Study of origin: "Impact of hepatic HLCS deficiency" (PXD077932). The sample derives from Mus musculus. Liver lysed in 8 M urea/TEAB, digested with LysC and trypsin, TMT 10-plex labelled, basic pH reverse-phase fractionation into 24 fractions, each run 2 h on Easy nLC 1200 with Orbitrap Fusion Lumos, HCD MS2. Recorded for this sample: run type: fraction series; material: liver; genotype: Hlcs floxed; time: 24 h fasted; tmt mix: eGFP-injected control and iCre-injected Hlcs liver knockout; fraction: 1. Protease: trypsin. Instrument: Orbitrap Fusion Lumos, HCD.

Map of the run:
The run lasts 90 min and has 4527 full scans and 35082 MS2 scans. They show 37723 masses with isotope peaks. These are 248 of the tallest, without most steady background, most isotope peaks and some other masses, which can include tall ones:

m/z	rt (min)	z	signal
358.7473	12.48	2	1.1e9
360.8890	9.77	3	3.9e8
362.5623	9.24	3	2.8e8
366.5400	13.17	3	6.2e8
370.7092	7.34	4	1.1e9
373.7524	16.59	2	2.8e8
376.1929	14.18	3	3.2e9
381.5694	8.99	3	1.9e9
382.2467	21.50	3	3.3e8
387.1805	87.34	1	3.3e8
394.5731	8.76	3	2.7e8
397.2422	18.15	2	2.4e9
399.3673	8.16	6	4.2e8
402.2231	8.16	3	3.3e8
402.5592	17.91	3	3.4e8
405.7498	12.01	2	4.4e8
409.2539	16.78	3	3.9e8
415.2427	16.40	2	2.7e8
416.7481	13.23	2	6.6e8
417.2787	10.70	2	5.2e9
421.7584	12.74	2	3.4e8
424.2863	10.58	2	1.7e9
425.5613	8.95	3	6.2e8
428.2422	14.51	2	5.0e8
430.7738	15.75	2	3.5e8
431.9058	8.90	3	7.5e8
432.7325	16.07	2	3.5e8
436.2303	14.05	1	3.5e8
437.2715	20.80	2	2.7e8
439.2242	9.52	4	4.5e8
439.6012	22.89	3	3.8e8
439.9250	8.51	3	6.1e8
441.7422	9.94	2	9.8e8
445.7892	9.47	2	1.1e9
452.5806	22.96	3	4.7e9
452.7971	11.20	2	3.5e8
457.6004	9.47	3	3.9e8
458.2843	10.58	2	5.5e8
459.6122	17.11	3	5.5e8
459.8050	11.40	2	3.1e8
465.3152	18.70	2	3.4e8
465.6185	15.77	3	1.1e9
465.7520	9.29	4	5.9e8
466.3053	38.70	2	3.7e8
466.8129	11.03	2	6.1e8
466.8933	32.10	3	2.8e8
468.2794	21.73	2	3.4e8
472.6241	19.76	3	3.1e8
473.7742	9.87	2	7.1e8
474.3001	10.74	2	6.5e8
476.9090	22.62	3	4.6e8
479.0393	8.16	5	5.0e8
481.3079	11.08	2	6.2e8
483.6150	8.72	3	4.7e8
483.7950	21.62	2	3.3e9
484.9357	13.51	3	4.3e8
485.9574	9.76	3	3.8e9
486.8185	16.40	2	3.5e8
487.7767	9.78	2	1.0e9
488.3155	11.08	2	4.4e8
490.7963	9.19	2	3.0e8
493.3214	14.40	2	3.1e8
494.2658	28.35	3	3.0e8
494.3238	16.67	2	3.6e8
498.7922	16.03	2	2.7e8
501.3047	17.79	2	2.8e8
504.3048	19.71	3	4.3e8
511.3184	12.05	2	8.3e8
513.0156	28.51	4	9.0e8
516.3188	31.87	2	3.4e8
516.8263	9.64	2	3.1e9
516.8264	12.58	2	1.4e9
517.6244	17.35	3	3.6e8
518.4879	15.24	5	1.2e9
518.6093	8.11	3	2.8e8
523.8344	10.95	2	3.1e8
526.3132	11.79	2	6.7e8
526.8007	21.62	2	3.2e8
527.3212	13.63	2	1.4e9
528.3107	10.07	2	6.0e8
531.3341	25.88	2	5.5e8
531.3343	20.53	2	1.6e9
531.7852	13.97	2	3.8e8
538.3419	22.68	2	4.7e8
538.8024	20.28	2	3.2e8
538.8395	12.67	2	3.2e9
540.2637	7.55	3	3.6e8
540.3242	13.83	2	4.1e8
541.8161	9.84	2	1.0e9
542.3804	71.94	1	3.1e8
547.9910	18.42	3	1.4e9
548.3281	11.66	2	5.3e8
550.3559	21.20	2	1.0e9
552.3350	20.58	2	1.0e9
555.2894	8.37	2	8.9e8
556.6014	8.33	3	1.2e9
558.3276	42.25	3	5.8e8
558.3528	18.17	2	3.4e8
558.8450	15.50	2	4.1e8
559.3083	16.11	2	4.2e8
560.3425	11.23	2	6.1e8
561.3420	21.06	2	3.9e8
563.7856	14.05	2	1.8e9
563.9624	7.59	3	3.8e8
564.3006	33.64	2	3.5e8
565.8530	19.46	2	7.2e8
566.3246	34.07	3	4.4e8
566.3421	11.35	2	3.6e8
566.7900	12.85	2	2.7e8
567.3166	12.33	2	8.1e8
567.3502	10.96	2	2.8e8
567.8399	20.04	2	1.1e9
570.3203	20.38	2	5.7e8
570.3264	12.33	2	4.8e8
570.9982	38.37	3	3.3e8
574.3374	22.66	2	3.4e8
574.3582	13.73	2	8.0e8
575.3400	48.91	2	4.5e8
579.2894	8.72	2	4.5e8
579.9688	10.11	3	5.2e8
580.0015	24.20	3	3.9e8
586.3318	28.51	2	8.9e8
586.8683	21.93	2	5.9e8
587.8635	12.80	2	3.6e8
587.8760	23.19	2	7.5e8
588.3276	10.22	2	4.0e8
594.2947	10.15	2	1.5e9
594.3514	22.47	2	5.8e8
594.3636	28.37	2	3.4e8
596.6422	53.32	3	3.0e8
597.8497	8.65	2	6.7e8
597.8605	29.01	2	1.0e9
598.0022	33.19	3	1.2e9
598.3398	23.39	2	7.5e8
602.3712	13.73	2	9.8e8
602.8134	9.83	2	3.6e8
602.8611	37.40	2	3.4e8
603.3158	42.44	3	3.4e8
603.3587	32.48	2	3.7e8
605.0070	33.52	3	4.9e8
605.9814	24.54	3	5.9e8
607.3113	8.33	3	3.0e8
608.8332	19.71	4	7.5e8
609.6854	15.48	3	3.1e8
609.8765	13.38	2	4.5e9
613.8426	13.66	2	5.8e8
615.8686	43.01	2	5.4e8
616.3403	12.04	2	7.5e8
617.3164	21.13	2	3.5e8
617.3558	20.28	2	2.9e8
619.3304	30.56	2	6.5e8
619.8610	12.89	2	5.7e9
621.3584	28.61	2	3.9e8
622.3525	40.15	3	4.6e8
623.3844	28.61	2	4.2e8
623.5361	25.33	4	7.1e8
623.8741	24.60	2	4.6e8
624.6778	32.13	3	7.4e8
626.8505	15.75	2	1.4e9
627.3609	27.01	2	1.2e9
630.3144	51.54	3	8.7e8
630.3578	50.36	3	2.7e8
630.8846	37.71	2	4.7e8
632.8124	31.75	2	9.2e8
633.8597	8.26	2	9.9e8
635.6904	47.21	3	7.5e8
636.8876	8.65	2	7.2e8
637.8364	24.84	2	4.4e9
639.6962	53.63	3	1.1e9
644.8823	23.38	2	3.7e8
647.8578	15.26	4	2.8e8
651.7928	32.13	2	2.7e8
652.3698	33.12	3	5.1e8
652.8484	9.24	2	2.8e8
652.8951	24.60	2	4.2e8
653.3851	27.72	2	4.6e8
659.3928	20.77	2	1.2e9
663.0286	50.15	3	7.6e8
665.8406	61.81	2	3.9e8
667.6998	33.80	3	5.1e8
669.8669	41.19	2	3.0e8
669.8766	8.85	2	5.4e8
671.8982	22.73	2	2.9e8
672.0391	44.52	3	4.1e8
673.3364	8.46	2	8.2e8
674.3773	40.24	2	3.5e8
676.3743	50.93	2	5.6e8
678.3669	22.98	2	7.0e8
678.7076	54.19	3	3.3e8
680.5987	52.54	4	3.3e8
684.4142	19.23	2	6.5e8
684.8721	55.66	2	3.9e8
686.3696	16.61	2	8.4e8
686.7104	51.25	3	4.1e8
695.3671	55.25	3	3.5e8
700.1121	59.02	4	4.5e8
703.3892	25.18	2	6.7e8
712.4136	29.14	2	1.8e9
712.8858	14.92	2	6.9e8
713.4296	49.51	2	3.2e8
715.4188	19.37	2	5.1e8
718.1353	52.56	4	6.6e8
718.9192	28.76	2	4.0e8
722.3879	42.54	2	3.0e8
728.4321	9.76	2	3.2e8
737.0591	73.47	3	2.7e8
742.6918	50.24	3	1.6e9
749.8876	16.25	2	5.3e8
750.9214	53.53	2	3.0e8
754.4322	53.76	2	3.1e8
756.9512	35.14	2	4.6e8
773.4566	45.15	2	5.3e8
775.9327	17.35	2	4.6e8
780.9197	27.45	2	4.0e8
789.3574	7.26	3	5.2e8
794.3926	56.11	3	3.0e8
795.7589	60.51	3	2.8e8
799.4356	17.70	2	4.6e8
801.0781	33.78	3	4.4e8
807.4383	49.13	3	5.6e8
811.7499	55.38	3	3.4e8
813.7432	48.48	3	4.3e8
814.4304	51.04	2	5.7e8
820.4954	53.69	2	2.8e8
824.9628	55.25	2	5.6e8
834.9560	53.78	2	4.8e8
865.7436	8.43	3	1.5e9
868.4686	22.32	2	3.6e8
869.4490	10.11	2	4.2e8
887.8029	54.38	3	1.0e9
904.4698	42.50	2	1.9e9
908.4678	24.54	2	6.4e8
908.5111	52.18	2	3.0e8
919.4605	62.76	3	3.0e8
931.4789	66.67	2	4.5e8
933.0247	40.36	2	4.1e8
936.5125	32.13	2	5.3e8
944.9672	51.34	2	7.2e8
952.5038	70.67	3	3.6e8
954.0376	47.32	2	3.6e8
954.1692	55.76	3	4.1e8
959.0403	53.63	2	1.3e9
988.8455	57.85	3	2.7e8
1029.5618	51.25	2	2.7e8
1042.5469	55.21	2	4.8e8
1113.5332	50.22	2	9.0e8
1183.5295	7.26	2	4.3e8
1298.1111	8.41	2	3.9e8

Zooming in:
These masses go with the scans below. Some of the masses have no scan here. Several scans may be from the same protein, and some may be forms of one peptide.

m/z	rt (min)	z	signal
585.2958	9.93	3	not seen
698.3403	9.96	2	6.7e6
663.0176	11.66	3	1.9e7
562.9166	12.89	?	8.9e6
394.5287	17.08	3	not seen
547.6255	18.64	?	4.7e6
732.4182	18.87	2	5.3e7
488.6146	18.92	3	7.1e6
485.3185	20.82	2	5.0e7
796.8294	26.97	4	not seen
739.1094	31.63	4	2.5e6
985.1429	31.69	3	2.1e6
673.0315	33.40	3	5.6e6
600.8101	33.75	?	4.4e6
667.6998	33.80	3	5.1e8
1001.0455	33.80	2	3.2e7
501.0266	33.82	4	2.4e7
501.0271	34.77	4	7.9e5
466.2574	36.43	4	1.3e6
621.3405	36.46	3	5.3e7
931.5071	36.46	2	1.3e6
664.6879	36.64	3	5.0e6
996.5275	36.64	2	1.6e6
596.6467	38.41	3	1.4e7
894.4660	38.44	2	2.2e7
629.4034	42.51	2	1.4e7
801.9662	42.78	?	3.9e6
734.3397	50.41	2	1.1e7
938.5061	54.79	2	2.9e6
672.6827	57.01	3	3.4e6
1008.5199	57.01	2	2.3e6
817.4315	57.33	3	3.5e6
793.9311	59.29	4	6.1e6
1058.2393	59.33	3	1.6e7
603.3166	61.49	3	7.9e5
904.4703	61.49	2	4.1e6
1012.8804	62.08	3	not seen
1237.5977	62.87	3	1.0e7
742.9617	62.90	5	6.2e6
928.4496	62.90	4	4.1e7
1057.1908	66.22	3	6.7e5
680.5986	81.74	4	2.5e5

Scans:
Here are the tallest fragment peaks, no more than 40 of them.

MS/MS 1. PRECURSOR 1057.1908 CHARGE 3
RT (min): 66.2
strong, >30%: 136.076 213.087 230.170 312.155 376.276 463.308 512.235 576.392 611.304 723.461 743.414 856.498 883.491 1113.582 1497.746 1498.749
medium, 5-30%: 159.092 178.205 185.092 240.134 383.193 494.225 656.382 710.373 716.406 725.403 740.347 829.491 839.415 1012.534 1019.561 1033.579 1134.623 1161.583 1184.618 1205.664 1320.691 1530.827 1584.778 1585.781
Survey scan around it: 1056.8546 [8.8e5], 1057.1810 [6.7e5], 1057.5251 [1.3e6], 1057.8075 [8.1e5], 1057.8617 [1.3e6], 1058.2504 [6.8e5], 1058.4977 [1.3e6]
Possible peptides:
#1 VEPDVAEVVGYQWLSPSEATEC(cam)FLSK(tmt) (0.90)
#2 VEPDAVEVVGYQWLSPSEATEC(cam)FLSK(tmt) (0.05)
The peaks leave doubt about the order of one residue pair.
Source protein: Acyl-coenzyme A diphosphatase NUDT19 (Nudt19, P11930)
Assignments, assuming the first:
136.076 Y immonium
159.092 W immonium
185.092 SP internal
213.087 PD internal
230.170 whole tag
312.155 PDV internal
376.276 y1
383.193 PDVA internal
463.308 y2
512.235 PDVAE internal
576.392 y3
611.304 b6
723.461 y4
740.347 b7
839.415 b8
883.491 y5
1012.534 y6
1113.582 y7
1184.618 y8
1497.746 y11
1498.749 y11 M+1
1584.778 y12
1585.781 b14

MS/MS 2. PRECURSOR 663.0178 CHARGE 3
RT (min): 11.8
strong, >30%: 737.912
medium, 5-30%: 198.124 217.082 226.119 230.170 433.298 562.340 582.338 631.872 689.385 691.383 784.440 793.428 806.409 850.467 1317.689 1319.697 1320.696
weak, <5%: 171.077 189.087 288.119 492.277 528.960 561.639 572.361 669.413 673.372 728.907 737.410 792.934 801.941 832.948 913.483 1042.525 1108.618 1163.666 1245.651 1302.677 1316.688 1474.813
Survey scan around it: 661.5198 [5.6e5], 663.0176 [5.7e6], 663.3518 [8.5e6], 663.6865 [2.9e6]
Possible peptides:
#1 TDAPQPDVK(tmt)DEEGK(tmt) (0.99)
Source protein: Calnexin (Canx, P35564)
Assignments:
189.087 a2
198.124 PQ-CO internal
217.082 b2
226.119 PQ internal
230.170 whole tag
288.119 b3
433.298 y2
562.340 y3
572.361 DVK(tmt) internal
582.338 y6++
631.872 y7++
669.413 PDVK(tmt) internal
673.372 y4-H2O
689.385 y8++
691.383 y4
728.907 y9-H2O++
737.912 y9++
784.440 PDVK(tmt)D internal
792.934 y10-H2O++
793.428 y10-NH3++
801.941 y10++
806.409 y5
850.467 y11++
913.483 PDVK(tmt)DE internal
1163.666 y6
1474.813 y9

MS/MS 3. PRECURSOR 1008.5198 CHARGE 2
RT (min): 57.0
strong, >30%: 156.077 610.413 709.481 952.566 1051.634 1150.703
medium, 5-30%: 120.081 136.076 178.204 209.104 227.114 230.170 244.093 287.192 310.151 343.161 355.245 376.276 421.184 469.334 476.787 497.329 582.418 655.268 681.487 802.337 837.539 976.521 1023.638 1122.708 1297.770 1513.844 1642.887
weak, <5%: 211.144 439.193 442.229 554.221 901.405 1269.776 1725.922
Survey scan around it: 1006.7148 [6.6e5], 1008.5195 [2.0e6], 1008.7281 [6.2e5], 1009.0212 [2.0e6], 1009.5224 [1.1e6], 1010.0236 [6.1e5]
Possible peptides:
#1 (tmt)-GPLLVQDVVFTDEM(ox)AH (0.99)
Source protein: Catalase (Cat, P24270)
Assignments:
120.081 F immonium
156.077 y1
209.104 y2-H2O
211.144 PL internal
227.114 y2
230.170 whole tag
244.093 QD internal
287.192 b1
310.151 y3-CH4SO
343.161 VQD internal
439.193 y4-CH4SO
442.229 VQDV internal
469.334 a3
497.329 b3
554.221 y5-CH4SO
582.418 a4
610.413 b4
655.268 y6-CH4SO
681.487 a5
709.481 b5
802.337 y7-CH4SO
837.539 b6
901.405 y8-CH4SO
952.566 b7
976.521 precursor-CH4SO++
1023.638 a8
1051.634 b8
1122.708 a9
1150.703 b9
1269.776 a10
1297.770 b10
1513.844 b12
1642.887 b13
1725.922 b14-CH4SO

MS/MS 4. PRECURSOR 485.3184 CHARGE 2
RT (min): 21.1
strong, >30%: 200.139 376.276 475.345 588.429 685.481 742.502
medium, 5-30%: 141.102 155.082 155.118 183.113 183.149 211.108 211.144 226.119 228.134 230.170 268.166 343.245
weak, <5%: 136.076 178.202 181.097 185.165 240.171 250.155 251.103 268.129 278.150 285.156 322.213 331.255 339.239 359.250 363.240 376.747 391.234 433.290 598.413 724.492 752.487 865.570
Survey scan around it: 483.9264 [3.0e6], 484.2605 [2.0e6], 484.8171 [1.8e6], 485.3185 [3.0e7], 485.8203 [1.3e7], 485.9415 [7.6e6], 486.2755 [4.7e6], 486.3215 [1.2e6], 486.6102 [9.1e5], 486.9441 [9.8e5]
Possible peptides:
#1 NIGPLVK(tmt) (0.98)
Source protein: NADH-ubiquinone oxidoreductase 75 kDa subunit, mitochondrial (Ndufs1, Q91VD9)
Assignments:
155.082 GP internal
183.149 PL-CO internal
200.139 a2
211.108 b2-NH3
211.144 PL internal
228.134 b2
230.170 whole tag
268.129 b3-NH3
268.166 IGP internal
285.156 b3
343.245 y4++
359.250 y1-NH3
363.240 y5-NH3++
376.276 y1
475.345 y2
588.429 y3
685.481 y4
742.502 y5

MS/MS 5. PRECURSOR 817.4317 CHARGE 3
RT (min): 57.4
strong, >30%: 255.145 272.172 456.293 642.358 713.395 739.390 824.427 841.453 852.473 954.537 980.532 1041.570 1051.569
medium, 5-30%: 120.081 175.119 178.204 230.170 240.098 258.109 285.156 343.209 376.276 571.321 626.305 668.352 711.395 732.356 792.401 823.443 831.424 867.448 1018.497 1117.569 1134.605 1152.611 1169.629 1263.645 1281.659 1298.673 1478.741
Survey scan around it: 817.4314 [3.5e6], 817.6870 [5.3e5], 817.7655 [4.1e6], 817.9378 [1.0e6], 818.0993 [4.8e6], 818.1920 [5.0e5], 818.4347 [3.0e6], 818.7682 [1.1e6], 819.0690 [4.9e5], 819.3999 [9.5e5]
Possible peptides:
#1 LGNVFHAIQATEQSIQAADLAPR (0.99)
Source protein: Peroxisomal membrane protein 11A (Pex11a, Q9Z211)
Assignments:
120.081 F immonium
175.119 y1
240.098 EQ-H2O internal
255.145 y2-NH3
258.109 EQ internal
272.172 y2
285.156 b3
343.209 y3
456.293 y4
571.321 y5
642.358 y6
668.352 b6
711.395 a7
713.395 y7
739.390 b7
823.443 y8-H2O
824.427 y8-NH3
841.453 y8
852.473 b8
954.537 y9
980.532 b9
1041.570 y10
1051.569 b10
1134.605 b11-H2O
1152.611 b11
1169.629 y11
1263.645 b12-H2O
1281.659 b12
1298.673 y12
1478.741 b14-H2O

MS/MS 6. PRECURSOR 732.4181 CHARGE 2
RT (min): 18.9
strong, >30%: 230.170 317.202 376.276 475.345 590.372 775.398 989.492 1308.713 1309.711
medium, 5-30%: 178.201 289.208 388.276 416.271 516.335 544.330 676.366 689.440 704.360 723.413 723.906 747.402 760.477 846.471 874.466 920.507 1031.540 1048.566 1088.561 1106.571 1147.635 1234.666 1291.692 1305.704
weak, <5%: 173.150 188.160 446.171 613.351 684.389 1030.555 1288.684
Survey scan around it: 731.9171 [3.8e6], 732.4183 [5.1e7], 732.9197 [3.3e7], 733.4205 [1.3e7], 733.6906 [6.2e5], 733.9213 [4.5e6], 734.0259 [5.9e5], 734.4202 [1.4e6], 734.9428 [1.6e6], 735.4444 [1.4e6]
Possible peptides:
#1 (tmt)-SVQC(cam)AVDVK(tmt) (0.99)
Source protein: Catalase (Cat, P24270)
Assignments:
230.170 whole tag
289.208 a1
317.202 b1
376.276 y1
388.276 a2
416.271 b2
446.171 C(cam)AVD internal
475.345 y2
516.335 a3
544.330 b3
590.372 y3
676.366 a4
689.440 y4
704.360 b4
723.413 precursor-H2O++
723.906 precursor-NH3++
747.402 a5
760.477 y5
775.398 b5
846.471 a6
874.466 b6
920.507 y6
989.492 b7
1030.555 y7-H2O
1031.540 y7-NH3
1048.566 y7
1088.561 b8
1147.635 y8

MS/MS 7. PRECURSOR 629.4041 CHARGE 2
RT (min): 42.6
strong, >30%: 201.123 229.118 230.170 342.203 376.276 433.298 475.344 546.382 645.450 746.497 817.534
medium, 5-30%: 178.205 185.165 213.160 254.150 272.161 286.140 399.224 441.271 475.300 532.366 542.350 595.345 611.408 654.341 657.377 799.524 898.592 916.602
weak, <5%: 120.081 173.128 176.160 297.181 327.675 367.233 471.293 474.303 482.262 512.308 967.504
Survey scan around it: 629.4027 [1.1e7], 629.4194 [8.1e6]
Possible peptides:
#1 DLIVATVAVK(tmt) (0.99)
Source protein: Bifunctional purine biosynthesis protein ATIC (Atic, Q9CWJ9)
Assignments:
185.165 IV-CO internal
201.123 a2
213.160 IV internal
229.118 b2
230.170 whole tag
254.150 VAT-H2O internal
272.161 VAT internal
342.203 b3
376.276 y1
441.271 b4
475.344 y2
512.308 b5
546.382 y3
595.345 b6-H2O
645.450 y4
746.497 y5
799.524 y6-H2O
817.534 y6
898.592 y7-H2O
916.602 y7

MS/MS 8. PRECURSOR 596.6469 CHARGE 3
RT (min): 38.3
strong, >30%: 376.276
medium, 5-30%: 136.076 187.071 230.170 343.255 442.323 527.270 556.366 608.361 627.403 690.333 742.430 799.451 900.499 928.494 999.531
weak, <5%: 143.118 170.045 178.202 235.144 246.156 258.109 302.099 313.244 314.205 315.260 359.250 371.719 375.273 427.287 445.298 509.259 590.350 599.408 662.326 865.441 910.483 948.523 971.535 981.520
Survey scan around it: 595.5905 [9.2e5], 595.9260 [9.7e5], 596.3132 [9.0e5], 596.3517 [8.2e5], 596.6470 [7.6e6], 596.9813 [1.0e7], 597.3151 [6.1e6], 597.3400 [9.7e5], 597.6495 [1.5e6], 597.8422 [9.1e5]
Possible peptides:
#1 (tmt)-LVNADGEAVYC(triox)K(tmt) (0.90)
Source protein: Catalase (Cat, P24270)
Assignments:
136.076 Y immonium
187.071 AD internal
230.170 whole tag
258.109 GEA internal
302.099 DGE internal
315.260 a1
343.255 b1
359.250 y1-NH3
376.276 y1
442.323 b2
509.259 y2-H2O
527.270 y2
556.366 b3
599.408 a4
627.403 b4
690.333 y3
742.430 b5
799.451 b6
900.499 a7
910.483 b7-H2O
928.494 b7
971.535 a8
981.520 b8-H2O
999.531 b8

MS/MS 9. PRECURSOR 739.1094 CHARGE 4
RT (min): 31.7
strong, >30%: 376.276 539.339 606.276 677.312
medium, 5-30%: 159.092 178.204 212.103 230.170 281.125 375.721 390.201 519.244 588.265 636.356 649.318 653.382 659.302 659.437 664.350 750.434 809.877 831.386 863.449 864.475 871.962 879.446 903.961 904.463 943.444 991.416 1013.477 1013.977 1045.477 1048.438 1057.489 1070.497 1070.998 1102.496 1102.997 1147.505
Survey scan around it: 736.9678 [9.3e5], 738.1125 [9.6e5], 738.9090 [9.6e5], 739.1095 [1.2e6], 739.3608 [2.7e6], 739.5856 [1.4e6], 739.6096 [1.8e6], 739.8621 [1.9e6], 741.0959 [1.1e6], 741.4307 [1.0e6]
Possible peptides:
#1 (tmt)-C(cam)ESAPGC(cam)GVWQRPM(ox)IDNPNYK(tmt) (0.99)
Source protein: Calnexin (Canx, P35564)
Assignments:
159.092 W immonium
212.103 NP internal
230.170 whole tag
375.721 y4++
376.276 y1
390.201 b1
519.244 b2
539.339 y2
588.265 b3-H2O
606.276 b3
636.356 y3-NH3
649.318 a4
653.382 y3
659.302 b4-H2O
677.312 b4
750.434 y4
831.386 b6
864.475 y5
871.962 y12-CH4SO++
903.961 y12++
904.463 y12++ M+1
991.416 b7
1045.477 b16++
1048.438 b8
1102.496 b17++
1102.997 b17++ M+1
1147.505 b9

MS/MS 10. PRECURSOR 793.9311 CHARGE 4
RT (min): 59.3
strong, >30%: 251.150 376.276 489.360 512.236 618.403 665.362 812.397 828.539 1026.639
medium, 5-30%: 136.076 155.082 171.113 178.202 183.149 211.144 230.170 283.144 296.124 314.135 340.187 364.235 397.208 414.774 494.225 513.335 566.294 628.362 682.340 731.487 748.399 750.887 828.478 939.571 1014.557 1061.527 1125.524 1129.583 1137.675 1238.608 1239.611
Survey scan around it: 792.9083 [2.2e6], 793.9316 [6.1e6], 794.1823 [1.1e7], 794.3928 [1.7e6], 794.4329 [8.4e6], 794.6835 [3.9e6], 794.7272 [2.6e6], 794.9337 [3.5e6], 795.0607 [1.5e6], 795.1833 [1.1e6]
Possible peptides:
#1 IHISDVM(ox)PTDLPGLEDLGVQPTPLELK(tmt) (0.99)
Source protein: NADH dehydrogenase [ubiquinone] 1 alpha subcomplex subunit 9, mitochondrial (Ndufa9, Q9DC69)
Assignments:
155.082 PG internal
171.113 GL internal
183.149 LP-CO internal
211.144 LP internal
230.170 whole tag
251.150 b2
296.124 PTD-H2O internal
314.135 PTD internal
340.187 PLE internal
364.235 b3
376.276 y1
397.208 PGLE internal
414.774 y5++
489.360 y2
512.236 PGLED internal
566.294 b5
618.403 y3
665.362 b6
731.487 y4
748.399 b7-CH4SO
812.397 b7
828.539 y5
1026.639 y7
1061.527 b10-CH4SO
1125.524 b10
1137.675 y8-NH3
1238.608 b11
1239.611 b11 M+1

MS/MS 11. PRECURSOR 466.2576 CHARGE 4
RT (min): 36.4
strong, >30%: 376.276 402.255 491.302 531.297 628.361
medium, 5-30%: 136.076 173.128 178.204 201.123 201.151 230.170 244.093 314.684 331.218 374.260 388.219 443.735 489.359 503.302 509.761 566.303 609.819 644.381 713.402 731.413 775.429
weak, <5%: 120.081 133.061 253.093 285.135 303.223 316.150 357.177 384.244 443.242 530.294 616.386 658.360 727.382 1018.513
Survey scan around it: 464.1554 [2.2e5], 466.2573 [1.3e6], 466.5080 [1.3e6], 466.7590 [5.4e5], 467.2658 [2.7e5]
Possible peptides:
#1 (tmt)-TAELSLDQFHDK(tmt) (0.99)
Source protein: Calnexin (Canx, P35564)
Assignments:
120.081 F immonium
173.128 LS-CO internal
201.123 LS internal
230.170 whole tag
244.093 DQ internal
253.093 HD internal
285.135 FH internal
303.223 a1
314.684 y3++
316.150 SLD internal
331.218 b1
357.177 LDQ internal
374.260 a2
376.276 y1
384.244 b2-H2O
388.219 y4++
402.255 b2
443.242 y5-H2O++
443.735 y5-NH3++
491.302 y2
503.302 a3
509.761 y6++
531.297 b3
566.303 y7++
609.819 y8++
616.386 a4
628.361 y3
644.381 b4
713.402 b5-H2O
731.413 b5
775.429 y4
1018.513 y6

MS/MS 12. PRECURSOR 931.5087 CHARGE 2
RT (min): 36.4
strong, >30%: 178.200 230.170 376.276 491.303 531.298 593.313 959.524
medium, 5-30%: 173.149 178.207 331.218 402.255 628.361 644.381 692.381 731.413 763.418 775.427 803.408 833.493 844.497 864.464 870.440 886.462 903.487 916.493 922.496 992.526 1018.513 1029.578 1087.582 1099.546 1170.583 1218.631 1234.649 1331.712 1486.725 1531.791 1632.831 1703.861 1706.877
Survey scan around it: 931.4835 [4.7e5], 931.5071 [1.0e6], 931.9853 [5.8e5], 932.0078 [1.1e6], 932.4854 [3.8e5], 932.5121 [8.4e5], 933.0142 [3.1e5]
Same neutral mass as scan 11, in a different charge state and at about the same time. Shared peaks include that scan's b3, b4, b5, y1, y2, y3, y4 and y6.
Possible peptides:
#1 (tmt)-TAELSLDQFHDK(tmt) (0.99)
Source protein: Calnexin (Canx, P35564)
Assignments:
230.170 whole tag
331.218 b1
376.276 y1
402.255 b2
491.303 y2
531.298 b3
628.361 y3
644.381 b4
731.413 b5
775.427 y4
844.497 b6
886.462 y5-NH3
903.487 y5
922.496 precursor-H2O++
959.524 b7
1018.513 y6
1087.582 b8
1218.631 y8
1234.649 b9
1331.712 y9
1486.725 b11
1531.791 y11

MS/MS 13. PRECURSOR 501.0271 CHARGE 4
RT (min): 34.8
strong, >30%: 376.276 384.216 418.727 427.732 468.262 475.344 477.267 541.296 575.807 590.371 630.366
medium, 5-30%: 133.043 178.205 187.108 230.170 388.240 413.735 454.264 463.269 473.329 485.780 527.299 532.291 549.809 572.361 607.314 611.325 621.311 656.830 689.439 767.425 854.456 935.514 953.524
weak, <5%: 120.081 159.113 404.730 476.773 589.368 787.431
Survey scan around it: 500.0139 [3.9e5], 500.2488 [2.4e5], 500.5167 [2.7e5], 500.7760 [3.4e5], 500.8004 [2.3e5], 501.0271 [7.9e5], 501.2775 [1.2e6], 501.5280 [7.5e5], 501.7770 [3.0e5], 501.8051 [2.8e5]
Compared with scan 6, this peptide measures about 537.26 Da heavier. Recurring here: scan 6's y1, y2, y3 and y4. Moved by the same mass: scan 6's b1 to 854.456 (b6 here), b2 to 953.524 (b7 here).
Possible peptides:
#1 (tmt)-SALEHSVQC(cam)AVDVK(tmt) (0.99)
Source protein: Catalase (Cat, P24270)
Assignments:
133.043 C(cam) immonium
159.113 SV-CO internal
187.108 SV internal
230.170 whole tag
376.276 y1
384.216 b5++
388.240 b2
418.727 b6-H2O++
427.732 b6++
468.262 b7-H2O++
473.329 a3
475.344 y2
477.267 b7++
532.291 b8-H2O++
541.296 b8++
572.361 y3-H2O
590.371 y3
621.311 b9++
630.366 b4
656.830 b10++
689.439 y4
767.425 b5
854.456 b6
935.514 b7-H2O
953.524 b7

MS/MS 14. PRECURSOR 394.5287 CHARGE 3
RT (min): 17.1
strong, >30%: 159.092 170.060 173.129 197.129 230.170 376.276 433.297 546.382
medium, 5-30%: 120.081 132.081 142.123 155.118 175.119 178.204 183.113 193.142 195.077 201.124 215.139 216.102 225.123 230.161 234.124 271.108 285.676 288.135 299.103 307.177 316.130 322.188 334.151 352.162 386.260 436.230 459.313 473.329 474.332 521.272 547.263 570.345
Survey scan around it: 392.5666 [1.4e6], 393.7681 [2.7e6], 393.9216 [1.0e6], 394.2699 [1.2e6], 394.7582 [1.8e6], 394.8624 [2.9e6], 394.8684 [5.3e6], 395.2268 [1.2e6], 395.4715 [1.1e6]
Possible peptides:
#1 WEVDEM(ox)K(tmt) (0.35)
Source protein: Calnexin (Canx, P35564), if the peptide is right
Assignments:
159.092 W immonium
230.170 whole tag
288.135 a2
316.130 b2
376.276 y1
459.313 y2-CH4SO

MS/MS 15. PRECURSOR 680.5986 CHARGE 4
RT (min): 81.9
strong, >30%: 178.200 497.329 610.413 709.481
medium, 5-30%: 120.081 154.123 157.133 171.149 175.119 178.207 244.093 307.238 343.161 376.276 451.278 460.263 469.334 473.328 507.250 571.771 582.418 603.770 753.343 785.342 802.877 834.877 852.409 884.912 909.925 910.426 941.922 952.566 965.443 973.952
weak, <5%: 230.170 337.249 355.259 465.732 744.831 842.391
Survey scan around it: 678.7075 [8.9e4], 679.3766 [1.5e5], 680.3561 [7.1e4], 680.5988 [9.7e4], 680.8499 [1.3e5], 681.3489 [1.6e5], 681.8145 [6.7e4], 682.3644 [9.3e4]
Compared with scan 3, this peptide measures about 703.34 Da heavier. The peaks in common include that scan's b3, b4, b5 and b7.
Possible peptides:
#1 (tmt)-GPLLVQDVVFTDEM(ox)AHFDRER (0.99)
Source protein: Catalase (Cat, P24270)
Assignments:
120.081 F immonium
175.119 y1
230.170 whole tag
244.093 QD internal
343.161 VQD internal
460.263 y3
465.732 y7++
469.334 a3
497.329 b3
571.771 y9-CH4SO++
582.418 a4
603.770 y9++
610.413 b4
709.481 b5
753.343 y12-CH4SO++
785.342 y12++
802.877 y13-CH4SO++
834.877 y13++
842.391 y6-NH3
909.925 y15-CH4SO++
910.426 y15-CH4SO++ M+1
941.922 y15++
952.566 b7

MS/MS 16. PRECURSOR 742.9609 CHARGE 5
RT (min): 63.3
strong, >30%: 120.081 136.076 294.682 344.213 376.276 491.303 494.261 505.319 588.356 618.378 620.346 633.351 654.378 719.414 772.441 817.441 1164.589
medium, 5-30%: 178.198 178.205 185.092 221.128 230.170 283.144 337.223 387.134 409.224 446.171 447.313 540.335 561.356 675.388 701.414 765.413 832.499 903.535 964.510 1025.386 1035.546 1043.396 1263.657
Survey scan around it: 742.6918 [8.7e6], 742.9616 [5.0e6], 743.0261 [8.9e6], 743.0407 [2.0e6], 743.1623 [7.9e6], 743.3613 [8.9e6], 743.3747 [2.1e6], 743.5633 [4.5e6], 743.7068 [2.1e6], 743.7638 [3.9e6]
Possible peptides:
#1 (tmt)-NPVNYFAEVEQM(ox)AFDPSNM(ox)PPGIEPSPDK(tmt) (0.99)
Source protein: Catalase (Cat, P24270)
Assignments:
120.081 F immonium
136.076 Y immonium
185.092 PS internal
230.170 whole tag
294.682 y3++
344.213 b1
376.276 y1
446.171 PSNM(ox) internal
491.303 y2
494.261 PPGIE internal
540.335 b3
588.356 y3
633.351 y10++
654.378 b4
675.388 y4
772.441 y5
817.441 b5
964.510 b6
1035.546 b7
1164.589 b8
1263.657 b9

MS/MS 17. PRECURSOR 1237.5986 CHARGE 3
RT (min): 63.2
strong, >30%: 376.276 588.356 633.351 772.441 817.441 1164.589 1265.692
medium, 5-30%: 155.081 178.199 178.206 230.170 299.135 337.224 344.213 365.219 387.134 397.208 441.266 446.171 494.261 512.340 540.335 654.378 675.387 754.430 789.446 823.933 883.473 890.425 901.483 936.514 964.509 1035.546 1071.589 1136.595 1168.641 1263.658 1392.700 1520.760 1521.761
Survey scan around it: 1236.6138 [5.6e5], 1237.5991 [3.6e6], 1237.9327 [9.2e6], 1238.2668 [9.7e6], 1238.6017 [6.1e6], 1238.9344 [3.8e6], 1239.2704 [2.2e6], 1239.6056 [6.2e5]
The same neutral mass as scan 16, in a different charge state and at about the same time. The peaks in common include scan 16's b7, b8, b9, y1, y3, y4, y5 and y10++.
Possible peptides:
#1 (tmt)-NPVNYFAEVEQM(ox)AFDPSNM(ox)PPGIEPSPDK(tmt) (0.99)
Source protein: Catalase (Cat, P24270)
Assignments:
155.081 PG internal
230.170 whole tag
299.135 PSN internal
344.213 b1
365.219 PPGI internal
376.276 y1
397.208 PGIE internal
441.266 b2
446.171 PSNM(ox) internal
494.261 PPGIE internal
512.340 a3
540.335 b3
588.356 y3
633.351 y10++
654.378 b4
675.387 y4
754.430 y5-H2O
772.441 y5
789.446 a5
817.441 b5
883.473 y6-H2O
901.483 y6
936.514 a6
964.509 b6
1035.546 b7
1071.589 y8
1136.595 a8
1164.589 b8
1168.641 y9
1263.658 b9
1265.692 y10
1392.700 b10
1520.760 b11
1521.761 b11 M+1

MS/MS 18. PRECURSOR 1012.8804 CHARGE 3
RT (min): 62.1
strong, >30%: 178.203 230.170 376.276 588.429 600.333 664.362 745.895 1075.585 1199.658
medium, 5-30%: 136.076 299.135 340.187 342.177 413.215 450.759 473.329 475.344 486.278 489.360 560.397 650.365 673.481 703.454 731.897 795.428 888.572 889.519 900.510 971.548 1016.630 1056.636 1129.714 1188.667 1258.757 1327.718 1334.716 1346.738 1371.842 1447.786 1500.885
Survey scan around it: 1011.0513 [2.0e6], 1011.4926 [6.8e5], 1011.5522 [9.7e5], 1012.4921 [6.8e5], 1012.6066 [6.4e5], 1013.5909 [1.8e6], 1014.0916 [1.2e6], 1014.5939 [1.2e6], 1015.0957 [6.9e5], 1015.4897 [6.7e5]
Possible peptides:
#1 (tmt)-RAEISNAIDQYVTGTIGEGEDLVK(tmt) (0.99)
Source protein: Bifunctional purine biosynthesis protein ATIC (Atic, Q9CWJ9)
Assignments:
136.076 Y immonium
230.170 whole tag
376.276 y1
450.759 b6++
475.344 y2
486.278 b7++
588.429 y3
600.333 b9++
664.362 b10++
703.454 y4
745.895 b11++
795.428 b12++
889.519 y6
900.510 b6
971.548 b7
1075.585 y8
1188.667 y9
1199.658 b9
1327.718 b10
1346.738 y11
1447.786 y12

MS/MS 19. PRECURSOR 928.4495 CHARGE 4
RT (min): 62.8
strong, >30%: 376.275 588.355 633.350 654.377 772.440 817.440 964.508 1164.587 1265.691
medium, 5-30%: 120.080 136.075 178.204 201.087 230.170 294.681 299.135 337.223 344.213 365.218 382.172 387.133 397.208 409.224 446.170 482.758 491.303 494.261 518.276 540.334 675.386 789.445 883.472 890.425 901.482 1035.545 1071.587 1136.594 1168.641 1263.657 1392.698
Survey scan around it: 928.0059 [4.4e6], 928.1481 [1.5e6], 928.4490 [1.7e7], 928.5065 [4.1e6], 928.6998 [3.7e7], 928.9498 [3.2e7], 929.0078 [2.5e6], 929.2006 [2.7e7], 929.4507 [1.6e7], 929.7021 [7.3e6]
The same neutral mass as scan 16, at another charge and at about the same time. Recurring here: scan 16's b9, y1, y2, y3, y3++, y4, y5 and y10++.
Possible peptides:
#1 (tmt)-NPVNYFAEVEQM(ox)AFDPSNM(ox)PPGIEPSPDK(tmt) (0.99)
Source protein: Catalase (Cat, P24270)
Assignments:
120.080 F immonium
136.075 Y immonium
201.087 AE internal
230.170 whole tag
294.681 y3++
299.135 PSN internal
344.213 b1
365.218 PPGI internal
376.275 y1
397.208 PGIE internal
446.170 PSNM(ox) internal
491.303 y2
494.261 PPGIE internal
540.334 b3
588.355 y3
633.350 y10++
654.377 b4
675.386 y4
772.440 y5
789.445 a5
817.440 b5
883.472 y6-H2O
901.482 y6
964.508 b6
1035.545 b7
1071.587 y8
1136.594 a8
1164.587 b8
1168.641 y9
1263.657 b9
1265.691 y10
1392.698 b10

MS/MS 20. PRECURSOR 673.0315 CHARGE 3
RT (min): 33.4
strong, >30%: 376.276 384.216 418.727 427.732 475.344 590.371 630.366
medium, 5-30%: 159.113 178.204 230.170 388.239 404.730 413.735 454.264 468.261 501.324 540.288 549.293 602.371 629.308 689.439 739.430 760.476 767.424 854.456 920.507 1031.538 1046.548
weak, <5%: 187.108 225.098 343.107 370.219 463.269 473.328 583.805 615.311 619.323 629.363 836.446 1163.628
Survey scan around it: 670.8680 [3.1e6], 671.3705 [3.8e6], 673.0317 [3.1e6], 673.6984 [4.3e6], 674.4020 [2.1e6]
Possible peptides: no peptide assigned

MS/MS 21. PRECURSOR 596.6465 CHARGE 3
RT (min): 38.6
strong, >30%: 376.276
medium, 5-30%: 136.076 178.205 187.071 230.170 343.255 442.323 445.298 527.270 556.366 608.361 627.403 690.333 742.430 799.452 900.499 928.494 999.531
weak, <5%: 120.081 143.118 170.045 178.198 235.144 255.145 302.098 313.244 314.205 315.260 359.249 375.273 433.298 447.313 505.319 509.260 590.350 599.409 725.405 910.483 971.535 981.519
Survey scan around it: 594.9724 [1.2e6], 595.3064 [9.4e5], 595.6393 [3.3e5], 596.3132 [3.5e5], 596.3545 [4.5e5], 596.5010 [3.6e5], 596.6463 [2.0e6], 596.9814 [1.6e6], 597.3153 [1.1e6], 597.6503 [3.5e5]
Same precursor as scan 8 and at about the same time. The peaks in common include that scan's b4, b5, b6, b7, b8, y1, y2 and y3.
Possible peptides:
#1 (tmt)-LVNADGEAVYC(triox)K(tmt) (0.90)
Source protein: Catalase (Cat, P24270)
Assignments:
136.076 Y immonium
187.071 AD internal
230.170 whole tag
302.098 DGE internal
315.260 a1
343.255 b1
359.249 y1-NH3
376.276 y1
442.323 b2
509.260 y2-H2O
527.270 y2
556.366 b3
599.409 a4
627.403 b4
690.333 y3
725.405 b5-NH3
742.430 b5
799.452 b6
900.499 a7
910.483 b7-H2O
928.494 b7
971.535 a8
981.519 b8-H2O
999.531 b8

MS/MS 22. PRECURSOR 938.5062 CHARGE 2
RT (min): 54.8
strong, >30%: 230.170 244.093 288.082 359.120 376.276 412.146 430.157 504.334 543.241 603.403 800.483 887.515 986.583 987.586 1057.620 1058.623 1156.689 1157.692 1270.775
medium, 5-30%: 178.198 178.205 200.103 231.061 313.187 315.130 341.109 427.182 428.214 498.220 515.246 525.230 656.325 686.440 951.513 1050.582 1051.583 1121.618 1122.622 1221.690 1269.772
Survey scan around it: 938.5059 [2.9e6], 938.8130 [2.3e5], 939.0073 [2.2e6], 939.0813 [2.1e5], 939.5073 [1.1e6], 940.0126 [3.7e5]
Possible peptides:
#1 DDGAAILVAVSNM(ox)VQK(tmt) (0.99)
Source protein: NADH-ubiquinone oxidoreductase 75 kDa subunit, mitochondrial (Ndufs1, Q91VD9)
Assignments:
200.103 GAA internal
230.170 whole tag
231.061 b2
244.093 DGA internal
288.082 b3
313.187 GAAI internal
315.130 DGAA internal
341.109 b4-H2O
359.120 b4
376.276 y1
412.146 b5-H2O
430.157 b5
504.334 y2
515.246 a6
525.230 b6-H2O
543.241 b6
603.403 y3
656.325 b7
686.440 y4-CH4SO
800.483 y5-CH4SO
887.515 y6-CH4SO
951.513 y6
986.583 y7-CH4SO
987.586 y7-CH4SO M+1
1050.582 y7
1051.583 y7 M+1
1057.620 y8-CH4SO
1058.623 y8-CH4SO M+1
1121.618 y8
1122.622 y8 M+1
1156.689 y9-CH4SO
1269.772 y10-CH4SO

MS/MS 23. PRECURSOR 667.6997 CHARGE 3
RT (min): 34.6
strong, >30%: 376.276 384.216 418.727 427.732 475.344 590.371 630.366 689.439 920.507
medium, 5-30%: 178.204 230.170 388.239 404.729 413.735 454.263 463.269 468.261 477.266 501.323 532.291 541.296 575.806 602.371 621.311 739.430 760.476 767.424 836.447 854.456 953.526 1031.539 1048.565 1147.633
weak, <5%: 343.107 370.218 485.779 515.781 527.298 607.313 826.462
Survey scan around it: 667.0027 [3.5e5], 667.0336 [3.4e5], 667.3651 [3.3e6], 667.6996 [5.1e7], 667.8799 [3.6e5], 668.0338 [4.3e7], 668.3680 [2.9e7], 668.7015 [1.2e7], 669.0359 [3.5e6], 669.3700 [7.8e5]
The same neutral mass as scan 13, at another charge and at about the same time. The peaks in common include that scan's b7, b7++, b8++, b9++, y1, y2, y3 and y4.
Possible peptides:
#1 (tmt)-SALEHSVQC(cam)AVDVK(tmt) (0.99)
Source protein: Catalase (Cat, P24270)
Assignments:
230.170 whole tag
376.276 y1
384.216 b5++
388.239 b2
418.727 b6-H2O++
427.732 b6++
468.261 b7-H2O++
475.344 y2
477.266 b7++
501.323 b3
515.781 y7-H2O++
532.291 b8-H2O++
541.296 b8++
590.371 y3
602.371 a4
621.311 b9++
630.366 b4
689.439 y4
739.430 a5
760.476 y5
767.424 b5
826.462 a6
836.447 b6-H2O
854.456 b6
920.507 y6
953.526 b7
1031.539 y7-NH3
1048.565 y7
1147.633 y8

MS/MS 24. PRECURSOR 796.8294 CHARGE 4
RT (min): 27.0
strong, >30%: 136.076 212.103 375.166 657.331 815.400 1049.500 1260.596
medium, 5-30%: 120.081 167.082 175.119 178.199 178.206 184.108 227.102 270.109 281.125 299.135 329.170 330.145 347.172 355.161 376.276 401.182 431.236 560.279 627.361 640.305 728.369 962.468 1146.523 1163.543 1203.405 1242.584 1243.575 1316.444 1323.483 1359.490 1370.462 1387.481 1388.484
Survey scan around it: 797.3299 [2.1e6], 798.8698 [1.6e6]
Possible peptides:
#1 DGPMC(cam)M(ox)HDNQGGAPNYYPNSFSAPEQQR (0.45)
#2 DGPM(ox)C(cam)MHDNQGGAPNYYPNSFSAPEQQR (0.40)
Same sequence; the site is what is uncertain.
Source protein: Catalase (Cat, P24270)
Assignments, assuming the first:
120.081 F immonium
136.076 Y immonium
175.119 y1
184.108 PN-CO internal
212.103 PN internal
227.102 PE internal
270.109 b3
281.125 PNS-H2O internal
299.135 PNS internal
329.170 y5++
355.161 PEQ internal
375.166 PNY internal
431.236 y3
560.279 y4
640.305 y5-NH3
657.331 y5
728.369 y6
815.400 y7
962.468 y8
1049.500 y9
1146.523 y10-NH3
1163.543 y10
1242.584 y11-H2O
1243.575 y11-NH3
1260.596 y11
1316.444 b12
1323.483 b13-CH4SO
1359.490 a13
1370.462 b13-NH3
1387.481 b13
1388.484 b13 M+1

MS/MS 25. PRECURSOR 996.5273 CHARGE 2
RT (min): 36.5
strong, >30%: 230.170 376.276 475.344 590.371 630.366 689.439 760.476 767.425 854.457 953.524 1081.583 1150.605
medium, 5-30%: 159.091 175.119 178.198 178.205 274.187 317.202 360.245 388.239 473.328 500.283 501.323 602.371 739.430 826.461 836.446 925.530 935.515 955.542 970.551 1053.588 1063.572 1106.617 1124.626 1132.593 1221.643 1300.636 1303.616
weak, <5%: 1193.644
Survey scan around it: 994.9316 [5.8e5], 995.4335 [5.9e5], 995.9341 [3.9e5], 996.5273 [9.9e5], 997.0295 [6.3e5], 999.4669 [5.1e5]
Relative to scan 23, this peptide measures about 9.04 Da lighter. The peaks in common include that scan's b5, b6, b7, y1, y2, y3, y4 and y5.
Possible peptides:
#1 (tmt)-SALEHSVQC(triox)AVDVK(tmt) (0.90)
Source protein: Catalase (Cat, P24270)
Assignments:
230.170 whole tag
317.202 b1
360.245 a2
376.276 y1
388.239 b2
473.328 a3
475.344 y2
501.323 b3
590.371 y3
602.371 a4
630.366 b4
689.439 y4
739.430 a5
760.476 y5
767.425 b5
826.461 a6
836.446 b6-H2O
854.457 b6
925.530 a7
935.515 b7-H2O
953.524 b7
1053.588 a8
1063.572 b8-H2O
1081.583 b8
1303.616 b10

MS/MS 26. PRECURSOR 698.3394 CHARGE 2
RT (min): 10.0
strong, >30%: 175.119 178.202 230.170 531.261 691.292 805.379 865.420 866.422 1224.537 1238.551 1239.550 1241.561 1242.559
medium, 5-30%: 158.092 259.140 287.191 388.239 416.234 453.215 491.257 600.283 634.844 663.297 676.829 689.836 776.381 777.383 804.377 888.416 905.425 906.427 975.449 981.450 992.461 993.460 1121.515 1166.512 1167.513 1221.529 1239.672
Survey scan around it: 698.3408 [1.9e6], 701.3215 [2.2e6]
Possible peptides:
#1 (tmt)-GEDC(cam)LTSQTR (0.99)
Source protein: DnaJ homolog subfamily C member 10 (Dnajc10, Q9DC23)
Assignments:
158.092 y1-NH3
175.119 y1
230.170 whole tag
259.140 y2-NH3
287.191 b1
388.239 a2
416.234 b2
491.257 y4
531.261 b3
663.297 a4
691.292 b4
776.381 a5
804.377 b5
865.420 y7
905.425 b6
992.461 b7

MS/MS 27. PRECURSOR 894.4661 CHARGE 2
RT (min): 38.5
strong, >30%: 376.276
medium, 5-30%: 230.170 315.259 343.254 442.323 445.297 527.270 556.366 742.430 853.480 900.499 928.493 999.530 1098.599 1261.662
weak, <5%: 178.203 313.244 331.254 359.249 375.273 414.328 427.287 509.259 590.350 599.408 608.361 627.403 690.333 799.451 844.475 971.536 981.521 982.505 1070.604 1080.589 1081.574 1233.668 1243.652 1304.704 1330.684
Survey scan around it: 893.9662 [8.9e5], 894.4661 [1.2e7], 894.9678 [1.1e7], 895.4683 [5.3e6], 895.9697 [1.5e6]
Same neutral mass as scan 21, in a different charge state and at about the same time. Shared peaks include that scan's b4, b5, b6, b7, b8, y1, y2 and y3.
Possible peptides:
#1 (tmt)-LVNADGEAVYC(triox)K(tmt) (0.90)
Source protein: Catalase (Cat, P24270)
Assignments:
230.170 whole tag
315.259 a1
343.254 b1
359.249 y1-NH3
376.276 y1
414.328 a2
442.323 b2
509.259 y2-H2O
527.270 y2
556.366 b3
599.408 a4
627.403 b4
690.333 y3
742.430 b5
799.451 b6
900.499 a7
928.493 b7
971.536 a8
981.521 b8-H2O
982.505 b8-NH3
999.530 b8
1070.604 a9
1080.589 b9-H2O
1081.574 b9-NH3
1098.599 b9
1233.668 a10
1243.652 b10-H2O
1261.662 b10

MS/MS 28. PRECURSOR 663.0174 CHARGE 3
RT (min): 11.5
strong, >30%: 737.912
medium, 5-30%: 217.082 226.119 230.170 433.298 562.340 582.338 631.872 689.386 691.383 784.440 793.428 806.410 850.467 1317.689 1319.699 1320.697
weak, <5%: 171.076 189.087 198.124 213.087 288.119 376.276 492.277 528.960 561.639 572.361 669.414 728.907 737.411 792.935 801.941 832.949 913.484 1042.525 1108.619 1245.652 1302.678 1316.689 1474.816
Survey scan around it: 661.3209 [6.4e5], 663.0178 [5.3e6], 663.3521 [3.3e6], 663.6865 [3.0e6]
Same precursor as scan 2 and at about the same time. The peaks in common include that scan's y5, y6++, y7++, y8++, y9, y9++, y10++ and y11++.
Possible peptides:
#1 TDAPQPDVK(tmt)DEEGK(tmt) (0.99)
Source protein: Calnexin (Canx, P35564)
Assignments:
189.087 a2
198.124 PQ-CO internal
213.087 PD internal
217.082 b2
226.119 PQ internal
230.170 whole tag
288.119 b3
376.276 y1
433.298 y2
562.340 y3
572.361 DVK(tmt) internal
582.338 y6++
631.872 y7++
669.414 PDVK(tmt) internal
689.386 y8++
691.383 y4
728.907 y9-H2O++
737.912 y9++
784.440 PDVK(tmt)D internal
792.935 y10-H2O++
793.428 y10-NH3++
801.941 y10++
806.410 y5
850.467 y11++
913.484 PDVK(tmt)DE internal
1474.816 y9

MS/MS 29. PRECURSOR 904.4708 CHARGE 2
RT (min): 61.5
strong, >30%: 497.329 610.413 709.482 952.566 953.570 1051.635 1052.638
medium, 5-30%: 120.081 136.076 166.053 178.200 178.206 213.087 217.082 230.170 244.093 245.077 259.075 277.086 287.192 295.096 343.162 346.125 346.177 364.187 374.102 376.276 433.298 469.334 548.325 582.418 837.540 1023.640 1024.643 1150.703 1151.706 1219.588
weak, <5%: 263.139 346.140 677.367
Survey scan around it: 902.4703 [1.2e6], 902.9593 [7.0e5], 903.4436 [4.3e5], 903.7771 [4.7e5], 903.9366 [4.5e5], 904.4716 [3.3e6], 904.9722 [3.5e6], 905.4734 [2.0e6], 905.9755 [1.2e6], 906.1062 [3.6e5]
Relative to scan 3, the neutral mass is about 208.10 Da lighter. Shared peaks include that scan's b1, b3, b4, b5, b6, b7, b8 and b9.
Possible peptides:
#1 (tmt)-GPLLVQDVVFTDEM(ox) (0.99)
Source protein: Catalase (Cat, P24270)
Assignments:
120.081 F immonium
166.053 y1
217.082 TD internal
230.170 whole tag
244.093 QD internal
245.077 DE internal
277.086 y2-H2O
287.192 b1
295.096 y2
343.162 VQD internal
346.125 y3-CH4SO
469.334 a3
497.329 b3
582.418 a4
610.413 b4
709.482 b5
837.540 b6
952.566 b7
953.570 b7 M+1
1023.640 a8
1051.635 b8
1052.638 b8 M+1
1150.703 b9

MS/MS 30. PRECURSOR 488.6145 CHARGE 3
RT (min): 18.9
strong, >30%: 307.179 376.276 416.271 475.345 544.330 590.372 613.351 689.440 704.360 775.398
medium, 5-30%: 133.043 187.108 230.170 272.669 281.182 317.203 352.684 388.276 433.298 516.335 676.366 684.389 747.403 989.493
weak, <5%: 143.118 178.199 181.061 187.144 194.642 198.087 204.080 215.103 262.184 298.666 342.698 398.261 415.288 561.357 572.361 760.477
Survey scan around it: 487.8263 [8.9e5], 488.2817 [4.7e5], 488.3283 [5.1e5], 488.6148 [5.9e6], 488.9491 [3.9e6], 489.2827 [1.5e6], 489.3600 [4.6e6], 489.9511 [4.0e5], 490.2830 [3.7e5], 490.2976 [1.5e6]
The same neutral mass as scan 6, in a different charge state and at about the same time. Recurring here: that scan's b4, b5, b7, y1, y2, y3, y4 and y5.
Possible peptides:
#1 (tmt)-SVQC(cam)AVDVK(tmt) (0.99)
Source protein: Catalase (Cat, P24270)
Assignments:
133.043 C(cam) immonium
187.108 VD-CO internal
215.103 VD internal
230.170 whole tag
317.203 b1
376.276 y1
388.276 a2
398.261 b2-H2O
416.271 b2
475.345 y2
516.335 a3
544.330 b3
572.361 y3-H2O
590.372 y3
676.366 a4
689.440 y4
704.360 b4
747.403 a5
760.477 y5
775.398 b5
989.493 b7

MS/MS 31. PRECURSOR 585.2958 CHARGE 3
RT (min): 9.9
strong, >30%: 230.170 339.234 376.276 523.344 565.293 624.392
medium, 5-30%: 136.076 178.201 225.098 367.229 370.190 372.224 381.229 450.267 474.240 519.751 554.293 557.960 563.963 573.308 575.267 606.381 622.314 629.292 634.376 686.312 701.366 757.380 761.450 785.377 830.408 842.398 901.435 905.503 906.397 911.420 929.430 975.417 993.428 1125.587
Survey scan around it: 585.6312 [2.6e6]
Possible peptides:
#1 (tmt)-HM(ox)N(deam)GYGSHTFK(tmt) (0.99)
Source protein: Catalase (Cat, P24270)
Assignments:
136.076 Y immonium
225.098 SH internal
230.170 whole tag
339.234 a1
367.229 b1
372.224 y4-H2O++
376.276 y1
381.229 y4++
450.267 b2-CH4SO
523.344 y2
554.293 y8-H2O++
563.963 precursor-CH4SO+++
565.293 b3-CH4SO
606.381 y3-H2O
622.314 b4-CH4SO
624.392 y3
629.292 b3
686.312 b4
761.450 y4
785.377 b5-CH4SO
842.398 b6-CH4SO
905.503 y6
906.397 b6
929.430 b7-CH4SO
975.417 b7-H2O
993.428 b7
1125.587 y8

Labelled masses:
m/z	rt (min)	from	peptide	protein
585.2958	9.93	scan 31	(tmt)-HM(ox)N(deam)GYGSHTFK(tmt)	Cat
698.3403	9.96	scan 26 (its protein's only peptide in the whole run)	(tmt)-GEDC(cam)LTSQTR	Dnajc10 (rests on one peptide)
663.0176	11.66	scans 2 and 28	TDAPQPDVK(tmt)DEEGK(tmt)	Canx
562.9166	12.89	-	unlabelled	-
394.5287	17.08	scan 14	WEVDEM(ox)K(tmt) (only a guess)	Canx, if the peptide is right
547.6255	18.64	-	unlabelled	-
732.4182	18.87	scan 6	(tmt)-SVQC(cam)AVDVK(tmt)	Cat
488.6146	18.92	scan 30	(tmt)-SVQC(cam)AVDVK(tmt)	Cat
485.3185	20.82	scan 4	NIGPLVK(tmt)	Ndufs1
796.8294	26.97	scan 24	DGPMC(cam)M(ox)HDNQGGAPNYYPNSFSAPEQQR (site uncertain)	Cat
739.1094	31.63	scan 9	(tmt)-C(cam)ESAPGC(cam)GVWQRPM(ox)IDNPNYK(tmt)	Canx
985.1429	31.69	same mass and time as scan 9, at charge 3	(tmt)-C(cam)ESAPGC(cam)GVWQRPM(ox)IDNPNYK(tmt)	Canx
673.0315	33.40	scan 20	unlabelled	-
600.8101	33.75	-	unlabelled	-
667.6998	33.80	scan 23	(tmt)-SALEHSVQC(cam)AVDVK(tmt)	Cat
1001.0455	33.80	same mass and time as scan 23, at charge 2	(tmt)-SALEHSVQC(cam)AVDVK(tmt)	Cat
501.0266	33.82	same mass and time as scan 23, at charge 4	(tmt)-SALEHSVQC(cam)AVDVK(tmt)	Cat
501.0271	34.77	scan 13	(tmt)-SALEHSVQC(cam)AVDVK(tmt)	Cat
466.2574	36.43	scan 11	(tmt)-TAELSLDQFHDK(tmt)	Canx
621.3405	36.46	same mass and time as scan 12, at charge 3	(tmt)-TAELSLDQFHDK(tmt)	Canx
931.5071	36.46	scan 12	(tmt)-TAELSLDQFHDK(tmt)	Canx
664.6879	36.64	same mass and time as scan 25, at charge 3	(tmt)-SALEHSVQC(triox)AVDVK(tmt)	Cat
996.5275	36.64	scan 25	(tmt)-SALEHSVQC(triox)AVDVK(tmt)	Cat
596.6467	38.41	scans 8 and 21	(tmt)-LVNADGEAVYC(triox)K(tmt)	Cat
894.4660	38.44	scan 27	(tmt)-LVNADGEAVYC(triox)K(tmt)	Cat
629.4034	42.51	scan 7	DLIVATVAVK(tmt)	Atic
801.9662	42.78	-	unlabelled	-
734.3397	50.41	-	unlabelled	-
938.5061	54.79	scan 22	DDGAAILVAVSNM(ox)VQK(tmt)	Ndufs1
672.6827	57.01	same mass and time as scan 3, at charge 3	(tmt)-GPLLVQDVVFTDEM(ox)AH	Cat
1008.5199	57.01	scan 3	(tmt)-GPLLVQDVVFTDEM(ox)AH	Cat
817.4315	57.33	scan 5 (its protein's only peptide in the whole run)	LGNVFHAIQATEQSIQAADLAPR	Pex11a (rests on one peptide)
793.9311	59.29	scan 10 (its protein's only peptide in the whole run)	IHISDVM(ox)PTDLPGLEDLGVQPTPLELK(tmt)	Ndufa9 (rests on one peptide)
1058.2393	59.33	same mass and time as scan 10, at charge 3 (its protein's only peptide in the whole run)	IHISDVM(ox)PTDLPGLEDLGVQPTPLELK(tmt)	Ndufa9 (rests on one peptide)
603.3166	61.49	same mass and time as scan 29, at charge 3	(tmt)-GPLLVQDVVFTDEM(ox)	Cat
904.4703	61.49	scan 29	(tmt)-GPLLVQDVVFTDEM(ox)	Cat
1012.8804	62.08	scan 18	(tmt)-RAEISNAIDQYVTGTIGEGEDLVK(tmt)	Atic
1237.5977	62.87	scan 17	(tmt)-NPVNYFAEVEQM(ox)AFDPSNM(ox)PPGIEPSPDK(tmt)	Cat
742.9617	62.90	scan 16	(tmt)-NPVNYFAEVEQM(ox)AFDPSNM(ox)PPGIEPSPDK(tmt)	Cat
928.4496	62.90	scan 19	(tmt)-NPVNYFAEVEQM(ox)AFDPSNM(ox)PPGIEPSPDK(tmt)	Cat
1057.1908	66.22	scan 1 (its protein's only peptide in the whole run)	VEPDVAEVVGYQWLSPSEATEC(cam)FLSK(tmt)	Nudt19 (rests on one peptide)
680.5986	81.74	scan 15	(tmt)-GPLLVQDVVFTDEM(ox)AHFDRER	Cat

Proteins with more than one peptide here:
- Scans 2, 9, 11, 12 and 28: 3 peptides of Calnexin (Canx, P35564). These scans cover residues 172-183, 361-381 and 518-531 of its 591 residues. Scan 14 may belong here too.
- Scans 3, 6, 8, 13, 15, 16, 17, 19, 21, 23, 24, 25, 27, 29, 30 and 31: 9 peptides of Catalase (Cat, P24270). These scans cover residues 48-68, 211-233, 321-349 and 389-430 of its 527 residues.
- Scans 4 and 22: 2 peptides of NADH-ubiquinone oxidoreductase 75 kDa subunit, mitochondrial (Ndufs1, Q91VD9). These scans cover residues 164-170 and 484-499 of its 727 residues.
- Scans 7 and 18: 2 peptides of Bifunctional purine biosynthesis protein ATIC (Atic, Q9CWJ9). These scans cover residues 417-426 and 484-507 of its 592 residues.